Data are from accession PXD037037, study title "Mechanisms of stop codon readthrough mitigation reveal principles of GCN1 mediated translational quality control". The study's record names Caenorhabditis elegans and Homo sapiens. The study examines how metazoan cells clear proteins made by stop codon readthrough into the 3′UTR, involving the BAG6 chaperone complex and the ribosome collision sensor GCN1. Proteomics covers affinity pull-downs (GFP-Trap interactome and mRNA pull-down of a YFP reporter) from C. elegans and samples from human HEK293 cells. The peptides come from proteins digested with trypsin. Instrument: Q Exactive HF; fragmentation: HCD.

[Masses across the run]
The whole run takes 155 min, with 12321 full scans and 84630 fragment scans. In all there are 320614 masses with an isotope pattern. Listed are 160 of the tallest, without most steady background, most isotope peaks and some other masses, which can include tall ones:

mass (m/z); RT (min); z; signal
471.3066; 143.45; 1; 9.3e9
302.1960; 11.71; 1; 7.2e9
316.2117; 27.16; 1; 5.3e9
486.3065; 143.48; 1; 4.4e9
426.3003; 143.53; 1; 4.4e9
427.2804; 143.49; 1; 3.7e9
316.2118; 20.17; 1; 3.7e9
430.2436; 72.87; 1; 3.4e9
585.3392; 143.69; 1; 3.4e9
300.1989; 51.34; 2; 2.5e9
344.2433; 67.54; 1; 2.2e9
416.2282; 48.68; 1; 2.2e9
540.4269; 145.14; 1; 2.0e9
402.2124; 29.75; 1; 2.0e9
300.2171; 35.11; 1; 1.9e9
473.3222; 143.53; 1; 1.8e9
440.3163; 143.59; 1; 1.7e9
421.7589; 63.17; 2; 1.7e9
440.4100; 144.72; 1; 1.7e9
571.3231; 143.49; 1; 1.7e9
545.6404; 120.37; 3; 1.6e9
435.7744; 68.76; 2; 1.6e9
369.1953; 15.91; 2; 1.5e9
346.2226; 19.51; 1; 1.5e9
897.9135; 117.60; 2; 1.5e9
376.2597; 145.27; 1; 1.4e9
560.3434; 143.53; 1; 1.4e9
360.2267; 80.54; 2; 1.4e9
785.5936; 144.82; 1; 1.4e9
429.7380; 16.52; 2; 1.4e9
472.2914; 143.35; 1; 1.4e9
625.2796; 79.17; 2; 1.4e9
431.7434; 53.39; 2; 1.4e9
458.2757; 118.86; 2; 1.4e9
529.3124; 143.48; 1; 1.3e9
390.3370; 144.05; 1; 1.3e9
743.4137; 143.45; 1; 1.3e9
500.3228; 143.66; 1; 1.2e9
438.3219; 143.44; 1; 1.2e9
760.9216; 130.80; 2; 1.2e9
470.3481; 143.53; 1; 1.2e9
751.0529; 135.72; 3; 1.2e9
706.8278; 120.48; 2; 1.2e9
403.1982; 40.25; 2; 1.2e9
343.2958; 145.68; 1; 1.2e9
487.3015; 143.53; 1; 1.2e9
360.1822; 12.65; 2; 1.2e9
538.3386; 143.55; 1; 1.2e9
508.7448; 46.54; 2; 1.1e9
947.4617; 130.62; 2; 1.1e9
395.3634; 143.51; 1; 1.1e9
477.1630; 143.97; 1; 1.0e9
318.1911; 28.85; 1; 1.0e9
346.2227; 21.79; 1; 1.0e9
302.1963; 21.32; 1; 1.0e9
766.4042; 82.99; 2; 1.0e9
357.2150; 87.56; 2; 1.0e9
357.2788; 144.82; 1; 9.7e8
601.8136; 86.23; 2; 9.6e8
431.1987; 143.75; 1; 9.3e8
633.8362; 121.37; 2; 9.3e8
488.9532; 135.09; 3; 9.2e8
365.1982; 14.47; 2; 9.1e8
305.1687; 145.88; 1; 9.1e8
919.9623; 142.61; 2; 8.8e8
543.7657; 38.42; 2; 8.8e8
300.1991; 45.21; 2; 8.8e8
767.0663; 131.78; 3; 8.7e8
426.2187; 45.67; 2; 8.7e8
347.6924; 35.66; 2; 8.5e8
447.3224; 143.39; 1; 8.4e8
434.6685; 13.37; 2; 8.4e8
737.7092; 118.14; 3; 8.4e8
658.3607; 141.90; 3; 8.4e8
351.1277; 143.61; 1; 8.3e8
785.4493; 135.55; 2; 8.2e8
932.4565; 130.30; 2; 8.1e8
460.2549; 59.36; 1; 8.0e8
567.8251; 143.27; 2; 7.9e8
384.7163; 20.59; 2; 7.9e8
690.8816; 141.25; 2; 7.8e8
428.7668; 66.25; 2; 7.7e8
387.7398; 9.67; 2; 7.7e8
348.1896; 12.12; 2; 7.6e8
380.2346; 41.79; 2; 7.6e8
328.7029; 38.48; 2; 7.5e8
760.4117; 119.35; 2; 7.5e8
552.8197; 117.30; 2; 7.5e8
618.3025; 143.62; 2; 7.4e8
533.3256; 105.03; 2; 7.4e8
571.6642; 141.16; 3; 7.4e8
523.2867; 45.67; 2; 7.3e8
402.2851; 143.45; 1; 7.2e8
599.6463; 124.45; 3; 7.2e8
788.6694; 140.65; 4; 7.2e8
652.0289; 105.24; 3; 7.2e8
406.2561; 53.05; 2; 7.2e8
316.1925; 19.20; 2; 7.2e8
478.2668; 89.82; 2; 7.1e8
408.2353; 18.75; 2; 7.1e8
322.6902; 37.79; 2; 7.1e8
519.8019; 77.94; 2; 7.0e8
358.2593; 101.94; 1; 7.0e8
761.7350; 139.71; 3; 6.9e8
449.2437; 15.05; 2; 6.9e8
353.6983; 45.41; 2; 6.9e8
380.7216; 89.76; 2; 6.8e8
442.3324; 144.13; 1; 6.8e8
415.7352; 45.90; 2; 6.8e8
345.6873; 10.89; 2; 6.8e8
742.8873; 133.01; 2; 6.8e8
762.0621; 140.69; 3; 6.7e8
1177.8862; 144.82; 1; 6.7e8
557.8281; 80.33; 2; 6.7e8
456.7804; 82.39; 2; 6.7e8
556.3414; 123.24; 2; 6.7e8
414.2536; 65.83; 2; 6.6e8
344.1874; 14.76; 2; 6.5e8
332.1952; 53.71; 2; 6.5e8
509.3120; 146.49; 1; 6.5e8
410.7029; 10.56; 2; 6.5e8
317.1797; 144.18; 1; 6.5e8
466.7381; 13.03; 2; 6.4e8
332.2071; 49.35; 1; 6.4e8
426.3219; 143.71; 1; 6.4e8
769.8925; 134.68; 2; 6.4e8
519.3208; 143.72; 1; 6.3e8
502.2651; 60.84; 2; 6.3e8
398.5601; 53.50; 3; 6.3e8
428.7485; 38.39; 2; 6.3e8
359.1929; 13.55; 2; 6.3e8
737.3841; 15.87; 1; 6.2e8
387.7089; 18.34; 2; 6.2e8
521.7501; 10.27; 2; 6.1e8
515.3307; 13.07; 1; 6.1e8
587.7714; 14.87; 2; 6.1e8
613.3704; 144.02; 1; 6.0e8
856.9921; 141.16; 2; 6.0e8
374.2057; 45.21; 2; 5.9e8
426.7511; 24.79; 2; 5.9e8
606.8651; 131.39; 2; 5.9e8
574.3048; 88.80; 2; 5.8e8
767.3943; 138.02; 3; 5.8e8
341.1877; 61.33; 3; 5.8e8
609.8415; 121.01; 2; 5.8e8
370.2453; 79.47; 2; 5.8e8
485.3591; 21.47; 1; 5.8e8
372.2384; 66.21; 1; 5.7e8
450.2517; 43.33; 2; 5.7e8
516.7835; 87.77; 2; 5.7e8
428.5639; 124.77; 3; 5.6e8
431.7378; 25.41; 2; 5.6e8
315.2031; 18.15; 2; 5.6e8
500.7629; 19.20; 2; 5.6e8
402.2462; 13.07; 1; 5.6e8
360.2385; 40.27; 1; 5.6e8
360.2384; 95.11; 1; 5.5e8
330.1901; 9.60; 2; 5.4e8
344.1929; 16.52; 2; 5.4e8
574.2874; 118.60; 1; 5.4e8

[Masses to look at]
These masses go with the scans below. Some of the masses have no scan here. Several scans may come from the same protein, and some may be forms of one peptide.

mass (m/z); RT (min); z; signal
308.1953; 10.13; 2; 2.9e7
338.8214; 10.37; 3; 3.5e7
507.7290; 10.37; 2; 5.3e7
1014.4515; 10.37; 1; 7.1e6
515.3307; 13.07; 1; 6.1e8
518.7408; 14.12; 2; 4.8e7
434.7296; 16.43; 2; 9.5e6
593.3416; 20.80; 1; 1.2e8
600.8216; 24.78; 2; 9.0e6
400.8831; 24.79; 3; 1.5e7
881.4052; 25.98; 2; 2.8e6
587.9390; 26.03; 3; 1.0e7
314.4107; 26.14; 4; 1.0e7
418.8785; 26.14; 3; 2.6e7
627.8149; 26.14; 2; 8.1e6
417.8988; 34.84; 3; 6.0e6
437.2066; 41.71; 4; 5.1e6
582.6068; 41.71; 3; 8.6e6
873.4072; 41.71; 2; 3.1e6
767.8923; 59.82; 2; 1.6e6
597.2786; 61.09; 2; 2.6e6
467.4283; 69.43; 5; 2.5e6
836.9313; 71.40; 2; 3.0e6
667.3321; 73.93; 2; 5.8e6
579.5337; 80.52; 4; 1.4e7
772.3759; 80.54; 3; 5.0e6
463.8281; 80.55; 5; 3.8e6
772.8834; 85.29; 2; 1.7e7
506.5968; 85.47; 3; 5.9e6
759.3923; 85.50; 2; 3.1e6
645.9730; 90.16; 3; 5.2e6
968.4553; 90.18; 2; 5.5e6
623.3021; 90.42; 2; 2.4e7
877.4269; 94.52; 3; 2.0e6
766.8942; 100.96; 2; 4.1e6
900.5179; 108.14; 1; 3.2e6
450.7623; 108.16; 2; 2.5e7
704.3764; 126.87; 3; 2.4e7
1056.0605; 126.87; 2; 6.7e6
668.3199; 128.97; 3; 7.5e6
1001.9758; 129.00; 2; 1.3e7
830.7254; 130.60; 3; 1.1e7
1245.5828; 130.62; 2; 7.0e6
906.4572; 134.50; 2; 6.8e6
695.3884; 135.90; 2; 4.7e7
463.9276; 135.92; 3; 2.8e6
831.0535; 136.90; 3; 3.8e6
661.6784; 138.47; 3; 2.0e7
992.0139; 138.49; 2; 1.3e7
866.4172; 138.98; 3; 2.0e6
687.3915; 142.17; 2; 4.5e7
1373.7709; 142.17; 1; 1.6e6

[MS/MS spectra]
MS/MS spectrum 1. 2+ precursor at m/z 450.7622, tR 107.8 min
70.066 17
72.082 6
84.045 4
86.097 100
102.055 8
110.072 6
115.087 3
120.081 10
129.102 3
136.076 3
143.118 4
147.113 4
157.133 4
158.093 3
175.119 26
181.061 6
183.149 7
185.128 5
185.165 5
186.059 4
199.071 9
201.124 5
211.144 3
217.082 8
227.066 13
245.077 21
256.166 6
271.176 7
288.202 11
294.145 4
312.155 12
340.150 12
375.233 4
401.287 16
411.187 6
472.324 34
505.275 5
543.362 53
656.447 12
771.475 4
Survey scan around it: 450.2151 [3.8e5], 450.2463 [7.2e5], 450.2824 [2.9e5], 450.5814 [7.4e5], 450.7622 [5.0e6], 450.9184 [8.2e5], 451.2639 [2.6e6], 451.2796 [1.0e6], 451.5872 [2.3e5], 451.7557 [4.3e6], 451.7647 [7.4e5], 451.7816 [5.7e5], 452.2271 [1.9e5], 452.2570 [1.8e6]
Interpretation: EDIAALLR
Certainty: 0.99
Other contenders: none found
From: Myosin-11 (nmy-1, Q20641)
Assignments:
175.119 y1
288.202 y2
401.287 y3
472.324 y4
543.362 y5
656.447 y6
771.475 y7
245.077 b2
158.093 y1-NH3
271.176 y2-NH3
227.066 b2-H2O
340.150 b3-H2O
411.187 b4-H2O
102.055 a1
217.082 a2
157.133 internal-IA-CO
185.128 internal-IA
256.166 internal-IAA
84.045 imm E-H2O
86.097 imm L/I

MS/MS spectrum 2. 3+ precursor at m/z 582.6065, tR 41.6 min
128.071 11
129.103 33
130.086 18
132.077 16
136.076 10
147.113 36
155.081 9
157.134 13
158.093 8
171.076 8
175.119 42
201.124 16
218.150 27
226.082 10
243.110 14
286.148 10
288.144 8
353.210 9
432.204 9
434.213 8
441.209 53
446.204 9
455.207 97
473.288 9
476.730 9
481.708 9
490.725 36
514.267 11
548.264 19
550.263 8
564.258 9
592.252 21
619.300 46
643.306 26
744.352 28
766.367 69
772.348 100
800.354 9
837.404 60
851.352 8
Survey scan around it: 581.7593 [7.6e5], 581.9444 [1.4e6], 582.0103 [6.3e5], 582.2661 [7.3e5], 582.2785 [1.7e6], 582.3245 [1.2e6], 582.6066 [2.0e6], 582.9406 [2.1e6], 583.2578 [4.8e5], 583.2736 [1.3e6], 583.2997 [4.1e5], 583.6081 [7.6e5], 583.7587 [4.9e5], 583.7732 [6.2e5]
Interpretation: VREEEEHAFANMQR
Certainty: 0.99
Other contenders: none found
From: Myosin-11 (nmy-1, Q20641)
Assignments:
175.119 y1
548.264 y4
619.300 y5
766.367 y6
837.404 y7
514.267 b4
643.306 b5
772.348 b6
455.207 b7++
490.725 b8++
564.258 b9++
158.093 y1-NH3
286.148 y2-NH3
446.204 b7-H2O++
744.352 a6

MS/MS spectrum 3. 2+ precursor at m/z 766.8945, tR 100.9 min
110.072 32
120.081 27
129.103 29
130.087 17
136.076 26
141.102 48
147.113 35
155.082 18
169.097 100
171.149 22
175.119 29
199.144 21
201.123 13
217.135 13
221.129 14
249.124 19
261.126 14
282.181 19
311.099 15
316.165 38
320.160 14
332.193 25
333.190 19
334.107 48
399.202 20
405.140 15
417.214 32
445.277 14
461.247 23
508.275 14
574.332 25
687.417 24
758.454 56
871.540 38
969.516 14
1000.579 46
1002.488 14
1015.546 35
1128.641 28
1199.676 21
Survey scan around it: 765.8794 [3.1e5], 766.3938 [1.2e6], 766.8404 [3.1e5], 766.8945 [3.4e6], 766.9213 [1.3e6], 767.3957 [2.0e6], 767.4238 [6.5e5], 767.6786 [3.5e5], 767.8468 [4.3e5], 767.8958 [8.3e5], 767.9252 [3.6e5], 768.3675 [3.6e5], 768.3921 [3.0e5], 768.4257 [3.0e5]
Interpretation: ADM[+15.9949]AQEIALLQASR
Certainty: 0.99
Other contenders: none found
From: Myosin-11 (nmy-1, Q20641)
Assignments:
175.119 y1
333.190 y3
461.247 y4
574.332 y5
687.417 y6
758.454 y7
871.540 y8
1000.579 y9
1128.641 y10
1199.676 y11
334.107 b3
405.140 b4
316.165 y3-NH3

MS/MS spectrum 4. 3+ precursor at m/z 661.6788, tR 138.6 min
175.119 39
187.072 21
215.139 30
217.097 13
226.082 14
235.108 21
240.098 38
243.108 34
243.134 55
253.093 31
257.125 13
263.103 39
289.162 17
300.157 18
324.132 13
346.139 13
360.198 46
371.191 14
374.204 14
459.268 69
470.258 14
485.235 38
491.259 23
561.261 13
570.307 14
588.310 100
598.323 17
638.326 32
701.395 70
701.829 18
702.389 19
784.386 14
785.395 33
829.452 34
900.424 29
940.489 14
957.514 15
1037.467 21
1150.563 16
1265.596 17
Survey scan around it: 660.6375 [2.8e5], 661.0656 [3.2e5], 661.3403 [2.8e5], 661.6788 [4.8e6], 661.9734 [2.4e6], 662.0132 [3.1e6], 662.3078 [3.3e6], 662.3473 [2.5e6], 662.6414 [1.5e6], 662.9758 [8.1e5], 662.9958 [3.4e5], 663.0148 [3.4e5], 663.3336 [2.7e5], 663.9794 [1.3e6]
Interpretation: IENQIGELEQQLEVANR
Certainty: 0.99
Other contenders: none found
From: Myosin-11 (nmy-1, Q20641)
Assignments:
175.119 y1
289.162 y2
360.198 y3
459.268 y4
588.310 y5
701.395 y6
829.452 y7
957.514 y8
243.134 b2
485.235 b4
598.323 b5
784.386 b7
940.489 y8-NH3
470.258 y8-H2O++
1265.596 b11-NH3
215.139 a2
187.072 internal-GE
243.108 internal-NQ
257.125 internal-QQ
300.157 internal-IGE
371.191 internal-LEQ

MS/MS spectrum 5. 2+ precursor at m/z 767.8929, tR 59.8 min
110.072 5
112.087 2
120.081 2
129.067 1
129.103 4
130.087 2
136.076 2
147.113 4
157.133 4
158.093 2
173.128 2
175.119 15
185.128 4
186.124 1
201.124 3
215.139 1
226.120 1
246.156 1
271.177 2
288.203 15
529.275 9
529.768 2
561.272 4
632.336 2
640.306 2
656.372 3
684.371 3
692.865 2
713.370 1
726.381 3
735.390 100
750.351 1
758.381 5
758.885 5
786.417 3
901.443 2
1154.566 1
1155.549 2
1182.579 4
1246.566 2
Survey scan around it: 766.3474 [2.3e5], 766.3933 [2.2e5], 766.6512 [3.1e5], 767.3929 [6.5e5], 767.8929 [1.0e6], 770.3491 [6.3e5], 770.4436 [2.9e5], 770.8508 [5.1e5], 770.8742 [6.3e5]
Interpretation: ALLDRDAM[+15.9949]SQELR as its M+1 isotope
Certainty: 0.99
Other contenders: none found
From: Myosin-11 (nmy-1, Q20641)
Assignments:
175.119 y1
288.203 y2
632.336 y5
561.272 y9++
185.128 b2
684.371 b6
1246.566 b11
158.093 y1-NH3
271.177 y2-NH3
901.443 y8-CH4SO
529.275 y9-CH4SO++
1182.579 b11-CH4SO
157.133 a2
656.372 a6
735.390 prec-CH4SO++
758.381 prec-H2O++
112.087 imm R-NH3
758.885 prec-H2O++ 13C

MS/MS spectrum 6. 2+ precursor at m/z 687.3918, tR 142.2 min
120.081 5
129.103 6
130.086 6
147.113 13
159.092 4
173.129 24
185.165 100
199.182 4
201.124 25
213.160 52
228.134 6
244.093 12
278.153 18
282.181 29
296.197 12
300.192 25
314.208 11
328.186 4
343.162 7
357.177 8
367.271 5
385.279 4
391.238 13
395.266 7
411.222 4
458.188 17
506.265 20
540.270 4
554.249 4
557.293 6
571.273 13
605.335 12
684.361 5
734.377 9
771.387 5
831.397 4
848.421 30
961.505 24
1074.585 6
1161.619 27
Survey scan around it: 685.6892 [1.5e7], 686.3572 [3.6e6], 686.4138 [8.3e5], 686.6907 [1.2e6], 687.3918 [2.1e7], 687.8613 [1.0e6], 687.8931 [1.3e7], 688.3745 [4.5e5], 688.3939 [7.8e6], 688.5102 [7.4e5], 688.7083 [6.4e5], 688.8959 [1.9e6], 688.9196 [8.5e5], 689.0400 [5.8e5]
Interpretation: VLSLLNEVDIMK
Certainty: 0.99
Other contenders: none found
From: Myosin-11 (nmy-1, Q20641)
Assignments:
147.113 y1
278.153 y2
391.238 y3
506.265 y4
605.335 y5
734.377 y6
848.421 y7
961.505 y8
1074.585 y9
1161.619 y10
213.160 b2
300.192 b3
129.103 y1-H2O
130.086 y1-NH3
831.397 y7-NH3
282.181 b3-H2O
395.266 b4-H2O
185.165 a2
173.129 internal-LS-CO
201.124 internal-LS
228.134 internal-LN
244.093 internal-NE
296.197 internal-LSL-H2O
314.208 internal-LSL
328.186 internal-VDI
343.162 internal-NEV
357.177 internal-LNE
458.188 internal-NEVD

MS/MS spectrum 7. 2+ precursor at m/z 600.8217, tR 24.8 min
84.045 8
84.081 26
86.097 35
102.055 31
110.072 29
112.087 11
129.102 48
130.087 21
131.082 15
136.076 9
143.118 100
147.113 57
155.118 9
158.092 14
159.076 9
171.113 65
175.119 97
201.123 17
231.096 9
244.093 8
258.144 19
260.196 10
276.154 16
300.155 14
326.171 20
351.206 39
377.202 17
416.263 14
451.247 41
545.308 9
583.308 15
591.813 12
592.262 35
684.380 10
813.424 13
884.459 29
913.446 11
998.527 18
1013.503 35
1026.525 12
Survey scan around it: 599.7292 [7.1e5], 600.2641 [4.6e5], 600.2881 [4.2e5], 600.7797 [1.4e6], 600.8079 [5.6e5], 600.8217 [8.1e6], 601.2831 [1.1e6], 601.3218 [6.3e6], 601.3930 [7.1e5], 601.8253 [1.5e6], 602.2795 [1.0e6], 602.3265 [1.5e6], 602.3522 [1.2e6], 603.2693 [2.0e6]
Interpretation: AVEAEREQLR
Certainty: 0.99
Other contenders: none found
From: Myosin-11 (nmy-1, Q20641)
Assignments:
175.119 y1
416.263 y3
545.308 y4
351.206 y5++
451.247 y7++
171.113 b2
300.155 b3
913.446 b8
1026.525 b9
158.092 y1-NH3
684.380 y5-NH3
813.424 y6-NH3
884.459 y7-NH3
1013.503 y8-NH3
143.118 a2
998.527 a9
591.813 prec-H2O++
84.045 imm E-H2O
86.097 imm L/I
102.055 imm E
112.087 imm R-NH3

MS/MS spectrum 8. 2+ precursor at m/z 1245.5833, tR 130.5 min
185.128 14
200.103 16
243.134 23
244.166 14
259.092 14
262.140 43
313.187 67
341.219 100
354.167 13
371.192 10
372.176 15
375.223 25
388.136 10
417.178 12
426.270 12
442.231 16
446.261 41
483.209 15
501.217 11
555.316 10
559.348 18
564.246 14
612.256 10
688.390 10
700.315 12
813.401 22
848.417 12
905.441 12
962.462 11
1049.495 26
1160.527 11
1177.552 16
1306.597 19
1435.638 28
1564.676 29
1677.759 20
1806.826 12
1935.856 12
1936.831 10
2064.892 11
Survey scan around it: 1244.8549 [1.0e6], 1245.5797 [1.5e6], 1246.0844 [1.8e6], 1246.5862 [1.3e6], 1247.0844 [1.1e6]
Interpretation: IAQLEEELEEEQSNC[+57.0215]ELAIDK
Certainty: 0.99
Other contenders: none found
From: Myosin-11 (nmy-1, Q20641)
Assignments:
262.140 y2
375.223 y3
446.261 y4
559.348 y5
688.390 y6
848.417 y7
962.462 y8
1049.495 y9
1177.552 y10
1306.597 y11
1435.638 y12
1564.676 y13
1677.759 y14
1806.826 y15
1935.856 y16
2064.892 y17
185.128 b2
313.187 b3
426.270 b4
555.316 b5
813.401 b7
1160.527 y10-NH3
200.103 internal-AQ
243.134 internal-LE
259.092 internal-EE
354.167 internal-LEE-H2O
371.192 internal-QLE
372.176 internal-LEE
388.136 internal-EEE
442.231 internal-AQLE
501.217 internal-LEEE

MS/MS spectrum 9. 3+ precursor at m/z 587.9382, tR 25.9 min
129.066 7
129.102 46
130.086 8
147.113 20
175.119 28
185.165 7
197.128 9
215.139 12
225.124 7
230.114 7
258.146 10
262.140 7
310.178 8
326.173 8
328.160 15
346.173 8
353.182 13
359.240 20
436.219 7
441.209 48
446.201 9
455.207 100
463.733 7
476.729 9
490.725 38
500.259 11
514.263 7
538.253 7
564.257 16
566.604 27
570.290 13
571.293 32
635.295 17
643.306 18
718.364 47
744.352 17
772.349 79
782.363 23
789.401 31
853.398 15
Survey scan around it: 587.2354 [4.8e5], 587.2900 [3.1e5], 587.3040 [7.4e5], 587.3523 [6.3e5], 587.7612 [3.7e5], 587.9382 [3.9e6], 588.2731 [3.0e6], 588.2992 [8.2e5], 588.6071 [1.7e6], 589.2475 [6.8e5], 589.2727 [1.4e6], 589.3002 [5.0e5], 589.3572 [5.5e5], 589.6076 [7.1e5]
Against scan 2, the neutral mass is about 16.00 Da heavier. The peaks in common include that scan's b4, b5, b6, b7++, b8++ and y1. Moved by the same mass: scan 2's y4 to 564.257, y5 to 635.295, y6 to 782.363, y7 to 853.398.
Interpretation: VREEEEHAFANM[+15.9949]QR
Certainty: 0.99
Other contenders: none found
From: Myosin-11 (nmy-1, Q20641)
Assignments:
175.119 y1
564.257 y4
635.295 y5
782.363 y6
853.398 y7
514.263 b4
643.306 b5
772.349 b6
455.207 b7++
490.725 b8++
500.259 y4-CH4SO
571.293 y5-CH4SO
718.364 y6-CH4SO
789.401 y7-CH4SO
446.201 b7-H2O++
744.352 a6
566.604 prec-CH4SO+++

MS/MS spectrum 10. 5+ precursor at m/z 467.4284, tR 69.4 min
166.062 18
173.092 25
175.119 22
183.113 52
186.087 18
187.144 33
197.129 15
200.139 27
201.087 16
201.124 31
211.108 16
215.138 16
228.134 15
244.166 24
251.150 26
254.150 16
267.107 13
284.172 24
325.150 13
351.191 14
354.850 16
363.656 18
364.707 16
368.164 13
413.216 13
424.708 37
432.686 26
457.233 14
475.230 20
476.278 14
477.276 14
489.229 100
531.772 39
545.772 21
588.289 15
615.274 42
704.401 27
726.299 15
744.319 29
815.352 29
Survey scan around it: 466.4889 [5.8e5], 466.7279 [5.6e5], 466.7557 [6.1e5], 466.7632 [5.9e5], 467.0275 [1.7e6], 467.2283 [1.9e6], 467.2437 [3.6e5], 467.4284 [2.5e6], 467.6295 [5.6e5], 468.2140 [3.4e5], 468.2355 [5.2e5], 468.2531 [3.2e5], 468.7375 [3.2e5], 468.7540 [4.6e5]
Interpretation: IHEAHLM[+15.9949]EIQANLAESDEHK as its M+2 isotope
Certainty: 0.98
Other contenders: none found
From: Myosin-11 (nmy-1, Q20641)
Assignments:
284.172 y2
413.216 y3
615.274 y5
744.319 y6
815.352 y7
251.150 b2
588.289 b5
351.191 b6++
424.708 b7++
489.229 b8++
545.772 b9++
726.299 y6-H2O
363.656 y6-H2O++
173.092 internal-EA-CO
186.087 internal-AN
200.139 internal-NL-CO
201.087 internal-EA
228.134 internal-NL
267.107 internal-HE

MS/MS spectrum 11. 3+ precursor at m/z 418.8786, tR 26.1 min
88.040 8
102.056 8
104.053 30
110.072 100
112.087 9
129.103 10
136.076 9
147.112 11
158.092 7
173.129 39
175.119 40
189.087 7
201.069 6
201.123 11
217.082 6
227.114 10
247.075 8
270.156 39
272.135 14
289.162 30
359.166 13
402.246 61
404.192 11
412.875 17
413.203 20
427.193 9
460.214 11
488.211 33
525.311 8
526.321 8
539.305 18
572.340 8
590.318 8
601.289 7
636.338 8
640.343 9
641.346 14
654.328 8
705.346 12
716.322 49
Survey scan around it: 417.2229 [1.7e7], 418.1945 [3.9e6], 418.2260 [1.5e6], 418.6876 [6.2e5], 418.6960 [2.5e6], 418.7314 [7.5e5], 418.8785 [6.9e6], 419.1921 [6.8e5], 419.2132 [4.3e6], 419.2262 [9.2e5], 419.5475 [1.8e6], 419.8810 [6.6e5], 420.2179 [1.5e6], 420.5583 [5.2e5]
Interpretation: SRDELDHLNR
Certainty: 0.99
Other contenders: none found
From: Myosin-11 (nmy-1, Q20641)
Assignments:
175.119 y1
289.162 y2
402.246 y3
539.305 y4
270.156 y4++
654.328 y5
359.166 b3
488.211 b4
601.289 b5
716.322 b6
427.193 b7++
158.092 y1-NH3
272.135 y2-NH3
227.114 b2-NH3
460.214 a4
412.875 prec-H2O+++
413.203 prec-NH3+++
88.040 imm D
102.056 imm E
110.072 imm H
112.087 imm R-NH3

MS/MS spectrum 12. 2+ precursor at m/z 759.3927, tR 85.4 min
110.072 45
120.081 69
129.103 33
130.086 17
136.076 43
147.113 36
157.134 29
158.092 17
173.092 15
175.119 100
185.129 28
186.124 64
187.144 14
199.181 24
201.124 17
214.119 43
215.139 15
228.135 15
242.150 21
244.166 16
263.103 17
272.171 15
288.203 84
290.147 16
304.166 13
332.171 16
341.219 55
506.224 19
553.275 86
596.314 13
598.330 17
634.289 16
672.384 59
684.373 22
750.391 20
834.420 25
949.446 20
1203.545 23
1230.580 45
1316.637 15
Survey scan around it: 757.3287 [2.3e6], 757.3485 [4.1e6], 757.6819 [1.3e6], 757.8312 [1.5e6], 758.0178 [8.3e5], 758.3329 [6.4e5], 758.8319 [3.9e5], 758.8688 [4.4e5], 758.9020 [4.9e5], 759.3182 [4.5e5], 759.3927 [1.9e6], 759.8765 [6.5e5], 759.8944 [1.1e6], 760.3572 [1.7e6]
Interpretation: ALLDRDAMSQELR
Certainty: 0.99
Other contenders: none found
From: Myosin-11 (nmy-1, Q20641)
Assignments:
175.119 y1
288.203 y2
834.420 y7
949.446 y8
553.275 y9++
185.129 b2
684.373 b6
1230.580 b11
158.092 y1-NH3
1203.545 y10-NH3
1316.637 y11-NH3
157.134 a2
750.391 prec-H2O++

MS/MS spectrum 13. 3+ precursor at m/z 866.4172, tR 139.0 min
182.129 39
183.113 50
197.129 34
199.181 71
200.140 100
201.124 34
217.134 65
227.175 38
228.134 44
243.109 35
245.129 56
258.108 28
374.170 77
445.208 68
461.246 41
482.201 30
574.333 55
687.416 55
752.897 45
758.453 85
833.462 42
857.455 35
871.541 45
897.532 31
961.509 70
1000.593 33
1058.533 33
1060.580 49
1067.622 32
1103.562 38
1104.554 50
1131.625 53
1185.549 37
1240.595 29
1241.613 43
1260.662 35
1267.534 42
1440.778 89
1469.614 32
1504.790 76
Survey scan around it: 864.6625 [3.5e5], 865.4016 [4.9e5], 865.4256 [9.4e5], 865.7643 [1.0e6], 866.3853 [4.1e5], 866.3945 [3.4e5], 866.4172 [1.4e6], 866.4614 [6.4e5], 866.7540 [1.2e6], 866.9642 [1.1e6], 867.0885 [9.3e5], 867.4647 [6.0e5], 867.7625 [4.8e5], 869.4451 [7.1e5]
Compared with scan 3, the neutral mass is about 1064.46 Da heavier. Recurring here: scan 3's y4, y5, y6, y7, y8 and y9. Shifted by that mass: that scan's b4 to 1469.614 (b13 here).
Interpretation: [-17.0265]-QQNQADQERADMAQEIALLQASR
Certainty: 0.90
Other contenders: none found
From: Myosin-11 (nmy-1, Q20641)
Assignments:
461.246 y4
574.333 y5
687.416 y6
758.453 y7
871.541 y8
1000.593 y9
1058.533 y19++
482.201 b4
1267.534 b11
1469.614 b13
245.129 y2-NH3
Further peaks fit a co-eluting peptide: QVPFEAVQAM[+15.9949]DVILR, charge 2, m/z 866.46; its peaks: b2 228.134, y7 833.462, y9 1060.580, y10 1131.625, y11 1260.662, y13 1504.790

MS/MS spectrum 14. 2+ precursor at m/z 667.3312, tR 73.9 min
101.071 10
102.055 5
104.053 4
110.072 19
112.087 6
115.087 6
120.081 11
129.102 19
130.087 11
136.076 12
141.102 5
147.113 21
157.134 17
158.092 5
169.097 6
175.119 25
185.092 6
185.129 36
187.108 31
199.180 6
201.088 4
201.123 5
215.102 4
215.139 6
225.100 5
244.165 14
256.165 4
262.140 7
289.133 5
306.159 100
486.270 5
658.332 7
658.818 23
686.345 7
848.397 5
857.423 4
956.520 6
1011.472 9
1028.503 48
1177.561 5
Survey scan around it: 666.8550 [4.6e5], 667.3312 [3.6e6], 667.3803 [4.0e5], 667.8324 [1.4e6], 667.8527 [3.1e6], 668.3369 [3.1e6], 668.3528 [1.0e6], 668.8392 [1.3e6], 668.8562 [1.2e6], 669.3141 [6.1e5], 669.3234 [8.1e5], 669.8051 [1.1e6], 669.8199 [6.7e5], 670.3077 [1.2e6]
Interpretation: RSLEAELNDMR
Certainty: 0.99
Other contenders: none found
From: Myosin-11 (nmy-1, Q20641)
Assignments:
175.119 y1
306.159 y2
848.397 y7
1177.561 y10
486.270 b4
686.345 b6
1028.503 b9
158.092 y1-NH3
289.133 y2-NH3
1011.472 b9-NH3
658.332 prec-H2O++
658.818 prec-NH3++
201.088 internal-EA
201.123 internal-SL
102.055 imm E
104.053 imm M
112.087 imm R-NH3

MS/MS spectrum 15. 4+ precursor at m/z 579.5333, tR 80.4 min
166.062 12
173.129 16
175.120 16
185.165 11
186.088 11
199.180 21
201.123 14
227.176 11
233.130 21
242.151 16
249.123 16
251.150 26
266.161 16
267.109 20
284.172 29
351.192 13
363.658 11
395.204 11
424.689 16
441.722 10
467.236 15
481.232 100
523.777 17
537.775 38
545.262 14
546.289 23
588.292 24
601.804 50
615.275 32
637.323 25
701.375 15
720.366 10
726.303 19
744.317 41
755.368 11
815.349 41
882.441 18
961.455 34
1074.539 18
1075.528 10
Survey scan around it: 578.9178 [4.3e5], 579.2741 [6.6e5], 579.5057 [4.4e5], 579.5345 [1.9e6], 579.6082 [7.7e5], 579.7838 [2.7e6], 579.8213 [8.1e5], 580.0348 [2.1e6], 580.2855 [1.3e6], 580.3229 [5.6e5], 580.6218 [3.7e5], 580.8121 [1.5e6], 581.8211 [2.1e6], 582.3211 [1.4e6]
Interpretation: IHEAHLMEIQANLAESDEHK
Certainty: 0.99
Other contenders: none found
From: Myosin-11 (nmy-1, Q20641)
Assignments:
284.172 y2
615.275 y5
744.317 y6
815.349 y7
251.150 b2
588.292 b5
701.375 b6
351.192 b6++
961.455 b8
481.232 b8++
1074.539 b9
537.775 b9++
601.804 b10++
637.323 b11++
266.161 y2-H2O
395.204 y3-H2O
726.303 y6-H2O
363.658 y6-H2O++
186.088 internal-AN
242.151 internal-IQ
267.109 internal-HE

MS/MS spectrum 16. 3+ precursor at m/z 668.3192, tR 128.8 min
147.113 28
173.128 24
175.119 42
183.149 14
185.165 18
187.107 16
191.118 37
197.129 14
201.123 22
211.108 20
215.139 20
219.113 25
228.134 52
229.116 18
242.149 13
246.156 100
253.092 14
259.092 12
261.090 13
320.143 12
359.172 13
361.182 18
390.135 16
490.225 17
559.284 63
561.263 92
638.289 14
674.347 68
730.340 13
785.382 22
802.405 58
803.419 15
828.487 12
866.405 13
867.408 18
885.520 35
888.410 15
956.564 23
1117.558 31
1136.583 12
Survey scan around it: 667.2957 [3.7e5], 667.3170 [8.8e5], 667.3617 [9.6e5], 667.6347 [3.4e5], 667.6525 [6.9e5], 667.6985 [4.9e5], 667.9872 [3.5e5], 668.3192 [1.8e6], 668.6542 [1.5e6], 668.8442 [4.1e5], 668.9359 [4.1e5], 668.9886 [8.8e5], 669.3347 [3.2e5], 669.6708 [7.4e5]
Interpretation: VQMEELEDNLQIAEDAR
Certainty: 0.99
Other contenders: none found
From: Myosin-11 (nmy-1, Q20641)
Assignments:
175.119 y1
246.156 y2
361.182 y3
490.225 y4
561.263 y5
674.347 y6
802.405 y7
888.410 y15++
228.134 b2
359.172 b3
730.340 b6
785.382 y7-NH3
211.108 b2-NH3
242.149 internal-LQ
259.092 internal-EE
261.090 internal-ME
390.135 internal-MEE

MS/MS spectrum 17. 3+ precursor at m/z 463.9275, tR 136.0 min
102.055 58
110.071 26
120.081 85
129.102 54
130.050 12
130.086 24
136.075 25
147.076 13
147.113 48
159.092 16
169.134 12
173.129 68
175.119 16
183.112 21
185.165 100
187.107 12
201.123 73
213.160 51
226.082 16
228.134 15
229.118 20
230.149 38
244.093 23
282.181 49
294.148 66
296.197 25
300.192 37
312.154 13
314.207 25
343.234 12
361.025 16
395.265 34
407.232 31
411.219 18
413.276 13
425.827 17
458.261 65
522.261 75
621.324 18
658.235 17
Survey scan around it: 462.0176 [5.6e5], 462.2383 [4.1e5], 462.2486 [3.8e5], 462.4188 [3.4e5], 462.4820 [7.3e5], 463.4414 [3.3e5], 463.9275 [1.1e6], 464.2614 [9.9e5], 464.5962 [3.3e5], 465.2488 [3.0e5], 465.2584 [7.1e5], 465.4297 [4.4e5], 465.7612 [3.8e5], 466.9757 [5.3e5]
Compared with scan 6, this peptide measures about 15.99 Da heavier. Shared peaks include that scan's b2, b3 and y1. Moved by the same mass: scan 6's y2 to 294.148, y3 to 407.232, y4 to 522.261, y5 to 621.324.
Interpretation: VLSLLNEVDIM[+15.9949]K
Certainty: 0.99
Other contenders: none found
From: Myosin-11 (nmy-1, Q20641)
Assignments:
147.113 y1
294.148 y2
407.232 y3
522.261 y4
621.324 y5
213.160 b2
300.192 b3
413.276 b4
129.102 y1-H2O
130.086 y1-NH3
230.149 y2-CH4SO
343.234 y3-CH4SO
458.261 y4-CH4SO
282.181 b3-H2O
395.265 b4-H2O
185.165 a2
173.129 internal-LS-CO
183.112 internal-LS-H2O
201.123 internal-LS
226.082 internal-NE-H2O
228.134 internal-LN
229.118 internal-EV
244.093 internal-NE
296.197 internal-LSL-H2O
314.207 internal-LSL
102.055 imm E

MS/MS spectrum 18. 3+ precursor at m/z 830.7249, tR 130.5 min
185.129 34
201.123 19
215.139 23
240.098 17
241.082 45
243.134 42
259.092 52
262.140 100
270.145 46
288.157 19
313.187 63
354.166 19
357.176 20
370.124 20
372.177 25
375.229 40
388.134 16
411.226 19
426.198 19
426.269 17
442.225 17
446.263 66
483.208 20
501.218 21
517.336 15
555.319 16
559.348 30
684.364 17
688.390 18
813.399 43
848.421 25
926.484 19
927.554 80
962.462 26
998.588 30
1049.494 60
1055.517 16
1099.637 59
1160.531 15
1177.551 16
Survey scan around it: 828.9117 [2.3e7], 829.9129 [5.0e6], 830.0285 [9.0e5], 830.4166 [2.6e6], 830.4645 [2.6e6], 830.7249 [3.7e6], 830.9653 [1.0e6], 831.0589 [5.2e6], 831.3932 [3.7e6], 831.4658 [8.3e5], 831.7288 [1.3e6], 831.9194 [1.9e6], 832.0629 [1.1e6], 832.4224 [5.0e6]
The same neutral mass as scan 8, at another charge and at about the same time. Shared peaks include that scan's y3, y4, y5, y6, y7, y8, y9 and y10.
Interpretation: IAQLEEELEEEQSNC[+57.0215]ELAIDK
Certainty: 0.99
Other contenders: none found
From: Myosin-11 (nmy-1, Q20641)
Assignments:
262.140 y2
375.229 y3
446.263 y4
559.348 y5
688.390 y6
848.421 y7
962.462 y8
1049.494 y9
1177.551 y10
185.129 b2
313.187 b3
426.269 b4
555.319 b5
684.364 b6
813.399 b7
926.484 b8
1055.517 b9
1160.531 y10-NH3
215.139 internal-LE-CO
241.082 internal-EE-H2O
243.134 internal-LE
259.092 internal-EE
354.166 internal-LEE-H2O
370.124 internal-EEE-H2O
372.177 internal-LEE
388.134 internal-EEE
501.218 internal-LEEE
Further peaks fit a co-eluting peptide: SSLSSVTAPELASVAIK, charge 2, m/z 830.46; its peaks: b3 288.157, y5 517.336, y9 927.554, y10 998.588, y11 1099.637

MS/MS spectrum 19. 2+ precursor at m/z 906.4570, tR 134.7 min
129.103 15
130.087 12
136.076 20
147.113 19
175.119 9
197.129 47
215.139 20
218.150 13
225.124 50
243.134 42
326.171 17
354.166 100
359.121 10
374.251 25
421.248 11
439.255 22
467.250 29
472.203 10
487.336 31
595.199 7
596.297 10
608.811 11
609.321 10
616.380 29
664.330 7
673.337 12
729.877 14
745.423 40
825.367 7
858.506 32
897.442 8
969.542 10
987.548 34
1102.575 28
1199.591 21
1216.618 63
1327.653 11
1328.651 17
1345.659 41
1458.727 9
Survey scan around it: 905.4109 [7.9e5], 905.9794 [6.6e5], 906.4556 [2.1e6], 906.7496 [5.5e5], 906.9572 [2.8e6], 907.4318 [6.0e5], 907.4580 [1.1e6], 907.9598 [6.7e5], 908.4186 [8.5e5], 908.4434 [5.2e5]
Interpretation: [-17.0265]-QLELENDELEELRAK
Certainty: 0.99
Other contenders: none found
From: Myosin-11 (nmy-1, Q20641)
Assignments:
147.113 y1
218.150 y2
374.251 y3
487.336 y4
616.380 y5
745.423 y6
858.506 y7
987.548 y8
1102.575 y9
1216.618 y10
608.811 y10++
1345.659 y11
673.337 y11++
729.877 y12++
225.124 b2
354.166 b3
467.250 b4
596.297 b5
825.367 b7
129.103 y1-H2O
130.087 y1-NH3
969.542 y8-H2O
1199.591 y10-NH3
1327.653 y11-H2O
664.330 y11-H2O++
197.129 a2
326.171 a3
439.255 a4
897.442 prec-H2O++
215.139 internal-LE-CO
243.134 internal-LE
359.121 internal-END
472.203 internal-LEND
1328.651 y11-H2O 13C

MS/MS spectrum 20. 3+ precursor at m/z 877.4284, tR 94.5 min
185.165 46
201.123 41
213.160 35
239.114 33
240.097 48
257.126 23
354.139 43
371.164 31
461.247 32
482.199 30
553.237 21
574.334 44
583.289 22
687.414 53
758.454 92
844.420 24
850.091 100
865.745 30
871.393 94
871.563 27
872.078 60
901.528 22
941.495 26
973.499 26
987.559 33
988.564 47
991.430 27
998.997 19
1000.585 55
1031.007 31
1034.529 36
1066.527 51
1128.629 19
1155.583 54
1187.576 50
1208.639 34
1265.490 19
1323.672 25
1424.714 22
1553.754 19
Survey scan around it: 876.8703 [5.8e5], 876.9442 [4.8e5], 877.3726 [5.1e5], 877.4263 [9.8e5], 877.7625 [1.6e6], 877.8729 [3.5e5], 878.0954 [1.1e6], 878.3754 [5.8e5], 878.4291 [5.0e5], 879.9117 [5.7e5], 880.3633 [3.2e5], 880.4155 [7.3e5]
Relative to scan 3, the neutral mass is about 1097.49 Da heavier. Recurring here: that scan's y4, y5, y6, y7, y9 and y10.
Interpretation: QQNQADQERADM[+15.9949]AQEIALLQASR
Certainty: 0.99
Other contenders: none found
From: Myosin-11 (nmy-1, Q20641)
Assignments:
461.247 y4
574.334 y5
687.414 y6
758.454 y7
1000.585 y9
1128.629 y10
973.499 y17++
1031.007 y18++
1066.527 y19++
1187.576 y21++
257.126 b2
371.164 b3
941.495 y17-CH4SO++
1034.529 y19-CH4SO++
1155.583 y21-CH4SO++
239.114 b2-H2O
240.097 b2-NH3
354.139 b3-NH3
482.199 b4-NH3
553.237 b5-NH3

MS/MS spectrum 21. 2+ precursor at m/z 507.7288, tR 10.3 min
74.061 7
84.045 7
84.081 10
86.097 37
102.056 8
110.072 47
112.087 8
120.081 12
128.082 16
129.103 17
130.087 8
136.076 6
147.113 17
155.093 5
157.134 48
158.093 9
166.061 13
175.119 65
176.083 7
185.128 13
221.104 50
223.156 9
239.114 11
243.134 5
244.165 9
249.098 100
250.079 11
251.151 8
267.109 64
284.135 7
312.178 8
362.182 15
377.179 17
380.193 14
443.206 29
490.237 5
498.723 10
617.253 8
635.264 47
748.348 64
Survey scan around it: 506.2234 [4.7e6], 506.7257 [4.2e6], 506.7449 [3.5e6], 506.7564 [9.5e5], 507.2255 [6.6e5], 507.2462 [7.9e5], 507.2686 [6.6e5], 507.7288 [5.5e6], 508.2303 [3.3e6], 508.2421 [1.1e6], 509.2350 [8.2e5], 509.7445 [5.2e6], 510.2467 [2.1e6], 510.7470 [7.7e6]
Interpretation: EHLEESDR
Certainty: 0.99
Other contenders: none found
From: Myosin-11 (nmy-1, Q20641)
Assignments:
175.119 y1
377.179 y3
635.264 y5
748.348 y6
443.206 y7++
267.109 b2
380.193 b3
158.093 y1-NH3
617.253 y5-H2O
249.098 b2-H2O
362.182 b3-H2O
102.056 a1
239.114 a2
498.723 prec-H2O++
223.156 internal-HL-CO
243.134 internal-LE
251.151 internal-HL
84.045 imm E-H2O
86.097 imm L/I
110.072 imm H
112.087 imm R-NH3

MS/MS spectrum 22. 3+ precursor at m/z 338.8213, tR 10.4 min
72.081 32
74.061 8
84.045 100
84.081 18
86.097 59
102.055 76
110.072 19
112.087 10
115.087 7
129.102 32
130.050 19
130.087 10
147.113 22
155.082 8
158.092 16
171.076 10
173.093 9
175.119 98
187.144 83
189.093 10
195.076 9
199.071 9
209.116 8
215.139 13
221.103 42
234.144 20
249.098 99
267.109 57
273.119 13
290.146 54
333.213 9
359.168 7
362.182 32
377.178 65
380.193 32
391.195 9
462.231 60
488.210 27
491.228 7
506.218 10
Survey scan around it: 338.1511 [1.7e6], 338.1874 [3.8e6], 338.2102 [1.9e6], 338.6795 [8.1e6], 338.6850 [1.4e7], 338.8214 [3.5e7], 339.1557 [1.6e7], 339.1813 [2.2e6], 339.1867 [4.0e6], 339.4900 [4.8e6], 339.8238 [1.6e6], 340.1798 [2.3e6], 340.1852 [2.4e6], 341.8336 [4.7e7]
Same neutral mass as scan 21, at another charge and at about the same time. The peaks in common include scan 21's b2, b3, y1 and y3.
Interpretation: EHLEESDR
Certainty: 0.99
Other contenders: none found
From: Myosin-11 (nmy-1, Q20641)
Assignments:
175.119 y1
290.146 y2
377.178 y3
189.093 y3++
506.218 y4
267.109 b2
380.193 b3
158.092 y1-NH3
273.119 y2-NH3
359.168 y3-H2O
488.210 y4-H2O
249.098 b2-H2O
362.182 b3-H2O
491.228 b4-H2O
102.055 a1
84.045 imm E-H2O
86.097 imm L/I
110.072 imm H
112.087 imm R-NH3

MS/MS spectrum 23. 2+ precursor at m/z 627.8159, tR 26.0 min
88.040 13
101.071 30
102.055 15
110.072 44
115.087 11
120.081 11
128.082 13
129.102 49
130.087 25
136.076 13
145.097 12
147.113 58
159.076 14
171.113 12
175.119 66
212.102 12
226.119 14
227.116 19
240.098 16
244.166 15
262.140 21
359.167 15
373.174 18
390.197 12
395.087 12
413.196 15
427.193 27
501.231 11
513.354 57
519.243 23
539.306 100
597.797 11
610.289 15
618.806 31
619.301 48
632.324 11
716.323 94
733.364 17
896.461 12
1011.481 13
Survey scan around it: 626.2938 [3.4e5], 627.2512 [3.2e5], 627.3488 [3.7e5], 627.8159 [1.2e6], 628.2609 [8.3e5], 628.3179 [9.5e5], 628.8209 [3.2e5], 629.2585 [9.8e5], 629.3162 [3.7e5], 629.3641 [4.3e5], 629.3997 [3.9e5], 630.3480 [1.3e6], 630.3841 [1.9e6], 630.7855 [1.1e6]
Same neutral mass as scan 11, in a different charge state and at about the same time. Shared peaks include scan 11's b3, b6, b7++, y1 and y4.
Interpretation: SRDELDHLNR
Certainty: 0.99
Other contenders: none found
From: Myosin-11 (nmy-1, Q20641)
Assignments:
175.119 y1
539.306 y4
896.461 y7
1011.481 y8
359.167 b3
716.323 b6
427.193 b7++
227.116 b2-NH3
618.806 prec-H2O++
619.301 prec-NH3++
88.040 imm D
102.055 imm E
110.072 imm H

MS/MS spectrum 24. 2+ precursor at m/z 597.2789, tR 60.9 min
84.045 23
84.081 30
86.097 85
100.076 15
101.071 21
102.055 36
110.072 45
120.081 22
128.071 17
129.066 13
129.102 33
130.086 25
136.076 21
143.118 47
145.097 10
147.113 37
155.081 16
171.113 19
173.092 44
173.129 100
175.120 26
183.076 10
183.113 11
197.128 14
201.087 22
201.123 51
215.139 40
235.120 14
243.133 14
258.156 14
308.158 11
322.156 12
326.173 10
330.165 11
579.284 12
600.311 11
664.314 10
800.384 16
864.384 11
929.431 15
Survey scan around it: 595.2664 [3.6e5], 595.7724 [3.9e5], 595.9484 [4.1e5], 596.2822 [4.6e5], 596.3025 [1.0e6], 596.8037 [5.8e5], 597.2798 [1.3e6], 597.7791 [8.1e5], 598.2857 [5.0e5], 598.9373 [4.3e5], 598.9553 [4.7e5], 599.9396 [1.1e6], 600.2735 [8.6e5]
Interpretation: SLEAELNDM[+15.9949]R
Certainty: 0.99
Other contenders: none found
From: Myosin-11 (nmy-1, Q20641)
Assignments:
175.120 y1
322.156 y2
664.314 y5
864.384 y7
201.123 b2
330.165 b3
258.156 y2-CH4SO
600.311 y5-CH4SO
929.431 y8-CH4SO
183.113 b2-H2O
173.129 a2
84.045 imm E-H2O
86.097 imm L/I
102.055 imm E

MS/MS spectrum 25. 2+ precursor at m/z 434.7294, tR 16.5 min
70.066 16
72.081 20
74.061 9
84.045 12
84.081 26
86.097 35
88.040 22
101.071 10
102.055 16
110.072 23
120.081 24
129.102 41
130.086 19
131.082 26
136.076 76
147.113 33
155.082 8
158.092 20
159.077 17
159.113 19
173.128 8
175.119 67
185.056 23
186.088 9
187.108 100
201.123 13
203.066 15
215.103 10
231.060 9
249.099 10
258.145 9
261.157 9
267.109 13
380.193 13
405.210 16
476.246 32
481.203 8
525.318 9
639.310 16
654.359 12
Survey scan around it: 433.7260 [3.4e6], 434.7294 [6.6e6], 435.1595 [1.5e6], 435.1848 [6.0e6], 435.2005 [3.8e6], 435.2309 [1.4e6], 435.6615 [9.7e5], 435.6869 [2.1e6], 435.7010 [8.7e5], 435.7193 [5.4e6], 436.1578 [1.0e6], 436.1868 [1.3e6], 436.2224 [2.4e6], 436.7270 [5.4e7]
Interpretation: DVEHLQK
Certainty: 0.80
Other contenders: none found
From: Myosin-11 (nmy-1, Q20641), if the peptide is right
Assignments:
147.113 y1
525.318 y4
654.359 y5
215.103 b2
481.203 b4
129.102 y1-H2O
130.086 y1-NH3
258.145 y2-NH3
88.040 a1
187.108 a2
380.193 internal-EHL
72.081 imm V
84.045 imm E-H2O
84.081 imm K-NH3
86.097 imm L/I
101.071 imm Q
102.055 imm E
110.072 imm H

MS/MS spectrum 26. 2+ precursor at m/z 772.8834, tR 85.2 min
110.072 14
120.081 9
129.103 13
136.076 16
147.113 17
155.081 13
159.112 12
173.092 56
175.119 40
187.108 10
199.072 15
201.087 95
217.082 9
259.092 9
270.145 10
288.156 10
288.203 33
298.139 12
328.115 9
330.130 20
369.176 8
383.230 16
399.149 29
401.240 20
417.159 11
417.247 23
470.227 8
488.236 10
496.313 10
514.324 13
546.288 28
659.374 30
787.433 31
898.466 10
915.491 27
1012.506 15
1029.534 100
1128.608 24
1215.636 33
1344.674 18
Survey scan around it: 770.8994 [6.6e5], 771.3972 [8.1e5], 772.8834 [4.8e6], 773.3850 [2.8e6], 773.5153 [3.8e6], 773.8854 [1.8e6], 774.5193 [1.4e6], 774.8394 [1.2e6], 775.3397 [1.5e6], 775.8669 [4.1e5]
Interpretation: AEESVNQQLEELR
Certainty: 0.99
Other contenders: none found
From: Myosin-11 (nmy-1, Q20641)
Assignments:
175.119 y1
288.203 y2
417.247 y3
546.288 y4
659.374 y5
787.433 y6
915.491 y7
1029.534 y8
1128.608 y9
1215.636 y10
1344.674 y11
201.087 b2
330.130 b3
417.159 b4
898.466 y7-NH3
1012.506 y8-NH3
399.149 b4-H2O
173.092 a2
159.112 internal-SV-CO
187.108 internal-SV
199.072 internal-ES-H2O
217.082 internal-ES
259.092 internal-EE

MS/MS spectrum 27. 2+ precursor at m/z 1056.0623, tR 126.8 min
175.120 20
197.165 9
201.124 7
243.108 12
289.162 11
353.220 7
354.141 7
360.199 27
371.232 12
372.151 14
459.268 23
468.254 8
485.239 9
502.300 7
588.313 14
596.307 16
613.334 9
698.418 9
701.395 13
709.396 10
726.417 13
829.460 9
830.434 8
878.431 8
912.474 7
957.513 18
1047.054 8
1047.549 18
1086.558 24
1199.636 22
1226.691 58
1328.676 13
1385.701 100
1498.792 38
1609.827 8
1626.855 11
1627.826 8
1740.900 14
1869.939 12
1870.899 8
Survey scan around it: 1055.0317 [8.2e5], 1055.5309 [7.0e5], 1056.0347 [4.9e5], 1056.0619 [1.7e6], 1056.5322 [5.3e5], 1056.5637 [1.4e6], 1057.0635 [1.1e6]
Against scan 4, this peptide measures about 128.10 Da heavier. The peaks in common include that scan's y1, y2, y3, y4, y5, y6, y7 and y8. Moved by the same mass: scan 4's b2 to 371.232 (b3 here), b4 to 613.334 (b5 here), b5 to 726.417 (b6 here), b7 to 912.474 (b8 here).
Interpretation: KIENQIGELEQQLEVANR
Certainty: 0.99
Other contenders: none found
From: Myosin-11 (nmy-1, Q20641)
Assignments:
175.120 y1
289.162 y2
360.199 y3
459.268 y4
588.313 y5
701.395 y6
829.460 y7
957.513 y8
1086.558 y9
1199.636 y10
1328.676 y11
1385.701 y12
1498.792 y13
1626.855 y14
1740.900 y15
1869.939 y16
371.232 b3
613.334 b5
726.417 b6
912.474 b8
1609.827 y14-NH3
353.220 b3-H2O
468.254 b4-NH3
596.307 b5-NH3
709.396 b6-NH3
698.418 a6
1047.054 prec-H2O++
1047.549 prec-NH3++
243.108 internal-NQ
354.141 internal-ENQ-H2O
372.151 internal-ENQ
485.239 internal-IENQ

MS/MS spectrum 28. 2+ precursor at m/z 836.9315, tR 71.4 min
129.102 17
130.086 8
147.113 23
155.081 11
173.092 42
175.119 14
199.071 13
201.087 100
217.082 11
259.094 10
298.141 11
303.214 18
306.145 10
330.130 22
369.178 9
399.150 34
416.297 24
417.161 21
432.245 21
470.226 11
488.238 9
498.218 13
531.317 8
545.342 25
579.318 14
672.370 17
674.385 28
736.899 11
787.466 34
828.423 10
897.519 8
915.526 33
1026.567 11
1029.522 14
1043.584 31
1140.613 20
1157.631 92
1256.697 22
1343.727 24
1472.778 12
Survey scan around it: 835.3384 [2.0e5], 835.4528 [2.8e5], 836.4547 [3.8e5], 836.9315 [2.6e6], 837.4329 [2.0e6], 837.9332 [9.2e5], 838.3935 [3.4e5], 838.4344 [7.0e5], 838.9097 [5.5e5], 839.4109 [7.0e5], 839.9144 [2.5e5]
Compared with scan 26, this peptide measures about 128.10 Da heavier. The peaks in common include scan 26's b2, b3 and b4. Shifted by that mass: scan 26's y1 to 303.214 (y2 here), y2 to 416.297 (y3 here), y3 to 545.342 (y4 here), y4 to 674.385 (y5 here), y5 to 787.466 (y6 here).
Interpretation: AEESVNQQLEELRK
Certainty: 0.99
Other contenders: none found
From: Myosin-11 (nmy-1, Q20641)
Assignments:
147.113 y1
303.214 y2
416.297 y3
545.342 y4
674.385 y5
787.466 y6
915.526 y7
1043.584 y8
1157.631 y9
579.318 y9++
1256.697 y10
1343.727 y11
672.370 y11++
1472.778 y12
736.899 y12++
201.087 b2
330.130 b3
417.161 b4
129.102 y1-H2O
130.086 y1-NH3
897.519 y7-H2O
1026.567 y8-NH3
1140.613 y9-NH3
399.150 b4-H2O
498.218 b5-H2O
173.092 a2
828.423 prec-NH3++
199.071 internal-ES-H2O
217.082 internal-ES
259.094 internal-EE

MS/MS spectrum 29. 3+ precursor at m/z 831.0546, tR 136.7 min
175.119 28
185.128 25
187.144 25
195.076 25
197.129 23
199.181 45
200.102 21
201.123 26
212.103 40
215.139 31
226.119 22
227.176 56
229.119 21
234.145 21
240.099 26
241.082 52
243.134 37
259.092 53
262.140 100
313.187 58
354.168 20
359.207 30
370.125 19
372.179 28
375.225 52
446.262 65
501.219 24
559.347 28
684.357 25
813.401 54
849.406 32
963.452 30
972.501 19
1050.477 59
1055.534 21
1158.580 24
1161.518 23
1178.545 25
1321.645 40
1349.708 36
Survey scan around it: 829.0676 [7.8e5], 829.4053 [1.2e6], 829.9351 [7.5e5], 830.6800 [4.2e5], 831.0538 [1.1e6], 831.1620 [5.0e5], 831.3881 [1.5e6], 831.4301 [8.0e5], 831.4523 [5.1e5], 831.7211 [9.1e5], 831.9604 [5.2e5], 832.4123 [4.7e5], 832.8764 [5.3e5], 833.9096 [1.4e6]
Against scan 18, the neutral mass is about 0.99 Da heavier. Shared peaks include scan 18's b3, b6, b7, b9, y2, y3, y4 and y5. Shifted by that mass: scan 18's y8 to 963.452, y9 to 1050.477, y10 to 1178.545.
Interpretation: IAQLEEELEEEQSN[+0.9840]C[+57.0215]ELAIDK
Certainty: 0.60
Other contenders: none found
From: Myosin-11 (nmy-1, Q20641), if the peptide is right
Assignments:
262.140 y2
375.225 y3
446.262 y4
559.347 y5
963.452 y8
1050.477 y9
1178.545 y10
185.128 b2
313.187 b3
684.357 b6
813.401 b7
1055.534 b9
1161.518 y10-NH3
200.102 internal-AQ
201.123 internal-ID-CO
215.139 internal-LE-CO
229.119 internal-ID
241.082 internal-EE-H2O
243.134 internal-LE
259.092 internal-EE
354.168 internal-LEE-H2O
372.179 internal-LEE
501.219 internal-LEEE

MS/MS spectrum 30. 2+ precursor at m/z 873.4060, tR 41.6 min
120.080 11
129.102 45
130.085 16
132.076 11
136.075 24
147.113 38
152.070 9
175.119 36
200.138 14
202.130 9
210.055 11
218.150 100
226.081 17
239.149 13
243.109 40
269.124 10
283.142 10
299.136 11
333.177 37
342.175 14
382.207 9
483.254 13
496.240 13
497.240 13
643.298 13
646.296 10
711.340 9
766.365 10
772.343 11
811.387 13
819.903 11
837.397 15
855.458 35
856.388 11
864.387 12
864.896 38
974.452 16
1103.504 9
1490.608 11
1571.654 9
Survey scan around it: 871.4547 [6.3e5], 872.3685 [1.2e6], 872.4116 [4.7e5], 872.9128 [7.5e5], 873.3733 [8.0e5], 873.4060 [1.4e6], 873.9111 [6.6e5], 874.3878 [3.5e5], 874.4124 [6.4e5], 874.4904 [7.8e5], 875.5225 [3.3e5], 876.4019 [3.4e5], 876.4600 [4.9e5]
Same neutral mass as scan 2, in a different charge state and at about the same time. Recurring here: that scan's b5, b6, y1, y6 and y7.
Interpretation: VREEEEHAFANMQR
Certainty: 0.90
Other contenders: none found
From: Myosin-11 (nmy-1, Q20641)
Assignments:
175.119 y1
766.365 y6
837.397 y7
974.452 y8
1103.504 y9
1490.608 y12
643.298 b5
772.343 b6
1571.654 b13
239.149 b2-NH3
496.240 b4-H2O
497.240 b4-NH3
864.387 prec-H2O++
864.896 prec-NH3++
120.080 imm F

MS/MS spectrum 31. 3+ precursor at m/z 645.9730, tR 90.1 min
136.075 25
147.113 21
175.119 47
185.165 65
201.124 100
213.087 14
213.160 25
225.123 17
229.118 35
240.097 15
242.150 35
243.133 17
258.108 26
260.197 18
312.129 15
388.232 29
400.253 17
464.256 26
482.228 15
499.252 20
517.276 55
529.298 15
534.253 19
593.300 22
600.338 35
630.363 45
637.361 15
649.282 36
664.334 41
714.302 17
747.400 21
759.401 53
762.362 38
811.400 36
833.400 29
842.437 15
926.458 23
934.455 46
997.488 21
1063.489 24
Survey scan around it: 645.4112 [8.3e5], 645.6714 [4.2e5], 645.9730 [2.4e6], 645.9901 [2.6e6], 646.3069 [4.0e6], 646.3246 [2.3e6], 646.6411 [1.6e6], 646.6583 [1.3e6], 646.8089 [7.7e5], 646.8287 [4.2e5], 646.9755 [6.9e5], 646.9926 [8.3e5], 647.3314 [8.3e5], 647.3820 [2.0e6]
Interpretation: IQQELEDSSM[+15.9949]ELENVR
Certainty: 0.90
Other contenders: none found
From: Myosin-11 (nmy-1, Q20641)
Assignments:
175.119 y1
388.232 y3
517.276 y4
630.363 y5
759.401 y6
242.150 b2
499.252 b4
842.437 y7-CH4SO
1063.489 y9-NH3
225.123 b2-NH3
482.228 b4-NH3

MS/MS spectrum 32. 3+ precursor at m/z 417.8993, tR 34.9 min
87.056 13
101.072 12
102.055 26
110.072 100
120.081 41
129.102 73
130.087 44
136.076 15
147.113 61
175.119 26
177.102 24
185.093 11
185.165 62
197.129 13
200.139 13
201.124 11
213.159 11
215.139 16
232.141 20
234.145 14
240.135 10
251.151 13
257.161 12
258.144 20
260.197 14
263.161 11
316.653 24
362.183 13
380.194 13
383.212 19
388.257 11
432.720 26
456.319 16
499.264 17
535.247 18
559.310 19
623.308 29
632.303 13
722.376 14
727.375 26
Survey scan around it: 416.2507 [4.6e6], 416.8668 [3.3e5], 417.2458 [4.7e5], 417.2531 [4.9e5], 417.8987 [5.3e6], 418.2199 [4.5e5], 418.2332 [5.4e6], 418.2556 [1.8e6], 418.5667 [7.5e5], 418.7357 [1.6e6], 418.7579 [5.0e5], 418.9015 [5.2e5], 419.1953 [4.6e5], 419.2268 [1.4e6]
Interpretation: NLRDVEHLQK
Certainty: 0.90
Other contenders: none found
From: Myosin-11 (nmy-1, Q20641)
Assignments:
147.113 y1
388.257 y3
263.161 y4++
499.264 b4
727.375 b6
432.720 b7++
129.102 y1-H2O
130.087 y1-NH3
257.161 y2-H2O
258.144 y2-NH3
87.056 a1
200.139 a2
362.183 internal-EHL-H2O
380.194 internal-EHL
101.072 imm Q
102.055 imm E
110.072 imm H

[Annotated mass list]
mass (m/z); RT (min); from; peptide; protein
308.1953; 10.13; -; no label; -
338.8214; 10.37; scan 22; EHLEESDR; nmy-1
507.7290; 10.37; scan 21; EHLEESDR; nmy-1
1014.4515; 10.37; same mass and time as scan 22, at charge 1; EHLEESDR; nmy-1
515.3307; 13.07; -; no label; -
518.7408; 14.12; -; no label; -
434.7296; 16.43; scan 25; DVEHLQK (uncertain); nmy-1, if the peptide is right
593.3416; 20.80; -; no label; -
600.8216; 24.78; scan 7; AVEAEREQLR; nmy-1
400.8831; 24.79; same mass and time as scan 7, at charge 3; AVEAEREQLR; nmy-1
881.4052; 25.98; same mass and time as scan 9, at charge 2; VREEEEHAFANM[+15.9949]QR; nmy-1
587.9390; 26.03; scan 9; VREEEEHAFANM[+15.9949]QR; nmy-1
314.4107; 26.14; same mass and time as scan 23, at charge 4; SRDELDHLNR; nmy-1
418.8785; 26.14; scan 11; SRDELDHLNR; nmy-1
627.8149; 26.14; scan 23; SRDELDHLNR; nmy-1
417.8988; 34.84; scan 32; NLRDVEHLQK; nmy-1
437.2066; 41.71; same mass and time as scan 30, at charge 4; VREEEEHAFANMQR; nmy-1
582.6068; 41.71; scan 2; VREEEEHAFANMQR; nmy-1
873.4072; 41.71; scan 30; VREEEEHAFANMQR; nmy-1
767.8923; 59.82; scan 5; ALLDRDAM[+15.9949]SQELR as its M+1 isotope; nmy-1
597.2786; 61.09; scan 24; SLEAELNDM[+15.9949]R; nmy-1
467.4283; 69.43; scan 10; IHEAHLM[+15.9949]EIQANLAESDEHK as its M+2 isotope; nmy-1
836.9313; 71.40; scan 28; AEESVNQQLEELRK; nmy-1
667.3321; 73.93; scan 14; RSLEAELNDMR; nmy-1
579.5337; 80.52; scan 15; IHEAHLMEIQANLAESDEHK; nmy-1
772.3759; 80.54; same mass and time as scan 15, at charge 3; IHEAHLMEIQANLAESDEHK; nmy-1
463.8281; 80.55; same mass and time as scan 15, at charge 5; IHEAHLMEIQANLAESDEHK; nmy-1
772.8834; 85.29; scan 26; AEESVNQQLEELR; nmy-1
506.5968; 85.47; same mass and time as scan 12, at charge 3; ALLDRDAMSQELR; nmy-1
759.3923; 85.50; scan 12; ALLDRDAMSQELR; nmy-1
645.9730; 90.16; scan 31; IQQELEDSSM[+15.9949]ELENVR; nmy-1
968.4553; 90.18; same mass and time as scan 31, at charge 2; IQQELEDSSM[+15.9949]ELENVR; nmy-1
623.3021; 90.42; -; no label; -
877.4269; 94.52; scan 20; QQNQADQERADM[+15.9949]AQEIALLQASR; nmy-1
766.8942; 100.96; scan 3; ADM[+15.9949]AQEIALLQASR; nmy-1
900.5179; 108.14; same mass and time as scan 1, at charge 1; EDIAALLR; nmy-1
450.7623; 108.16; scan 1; EDIAALLR; nmy-1
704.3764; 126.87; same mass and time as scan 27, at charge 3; KIENQIGELEQQLEVANR; nmy-1
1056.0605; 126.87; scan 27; KIENQIGELEQQLEVANR; nmy-1
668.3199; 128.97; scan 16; VQMEELEDNLQIAEDAR; nmy-1
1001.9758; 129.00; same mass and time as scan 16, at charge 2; VQMEELEDNLQIAEDAR; nmy-1
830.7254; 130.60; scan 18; IAQLEEELEEEQSNC[+57.0215]ELAIDK; nmy-1
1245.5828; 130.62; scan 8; IAQLEEELEEEQSNC[+57.0215]ELAIDK; nmy-1
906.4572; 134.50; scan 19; [-17.0265]-QLELENDELEELRAK; nmy-1
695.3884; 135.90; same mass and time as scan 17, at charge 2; VLSLLNEVDIM[+15.9949]K; nmy-1
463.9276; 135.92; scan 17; VLSLLNEVDIM[+15.9949]K; nmy-1
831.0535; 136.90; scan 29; IAQLEEELEEEQSN[+0.9840]C[+57.0215]ELAIDK (uncertain); nmy-1, if the peptide is right
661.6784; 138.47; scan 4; IENQIGELEQQLEVANR; nmy-1
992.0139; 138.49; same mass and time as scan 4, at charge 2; IENQIGELEQQLEVANR; nmy-1
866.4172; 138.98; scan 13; [-17.0265]-QQNQADQERADMAQEIALLQASR; nmy-1
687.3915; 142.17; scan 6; VLSLLNEVDIMK; nmy-1
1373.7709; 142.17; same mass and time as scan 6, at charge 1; VLSLLNEVDIMK; nmy-1

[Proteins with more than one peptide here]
- Scans 1, 2, 3, 4, 5, 6, 7, 8, 9, 10, 11, 12, 13, 14, 15, 16, 17, 18, 19, 20, 21, 22, 23, 24, 26, 27, 28, 30, 31 and 32: 21 peptides of Myosin-11 (nmy-1, Q20641). These scans cover residues 1224-1246, 1255-1274, 1284-1307, 1379-1392, 1394-1403, 1422-1437, 1464-1476, 1482-1501, 1532-1559, 1618-1635, 1666-1673, 1681-1690, 1702-1716 and 1732-1752 of its 1963 residues. Scans 25 and 29 may belong here too.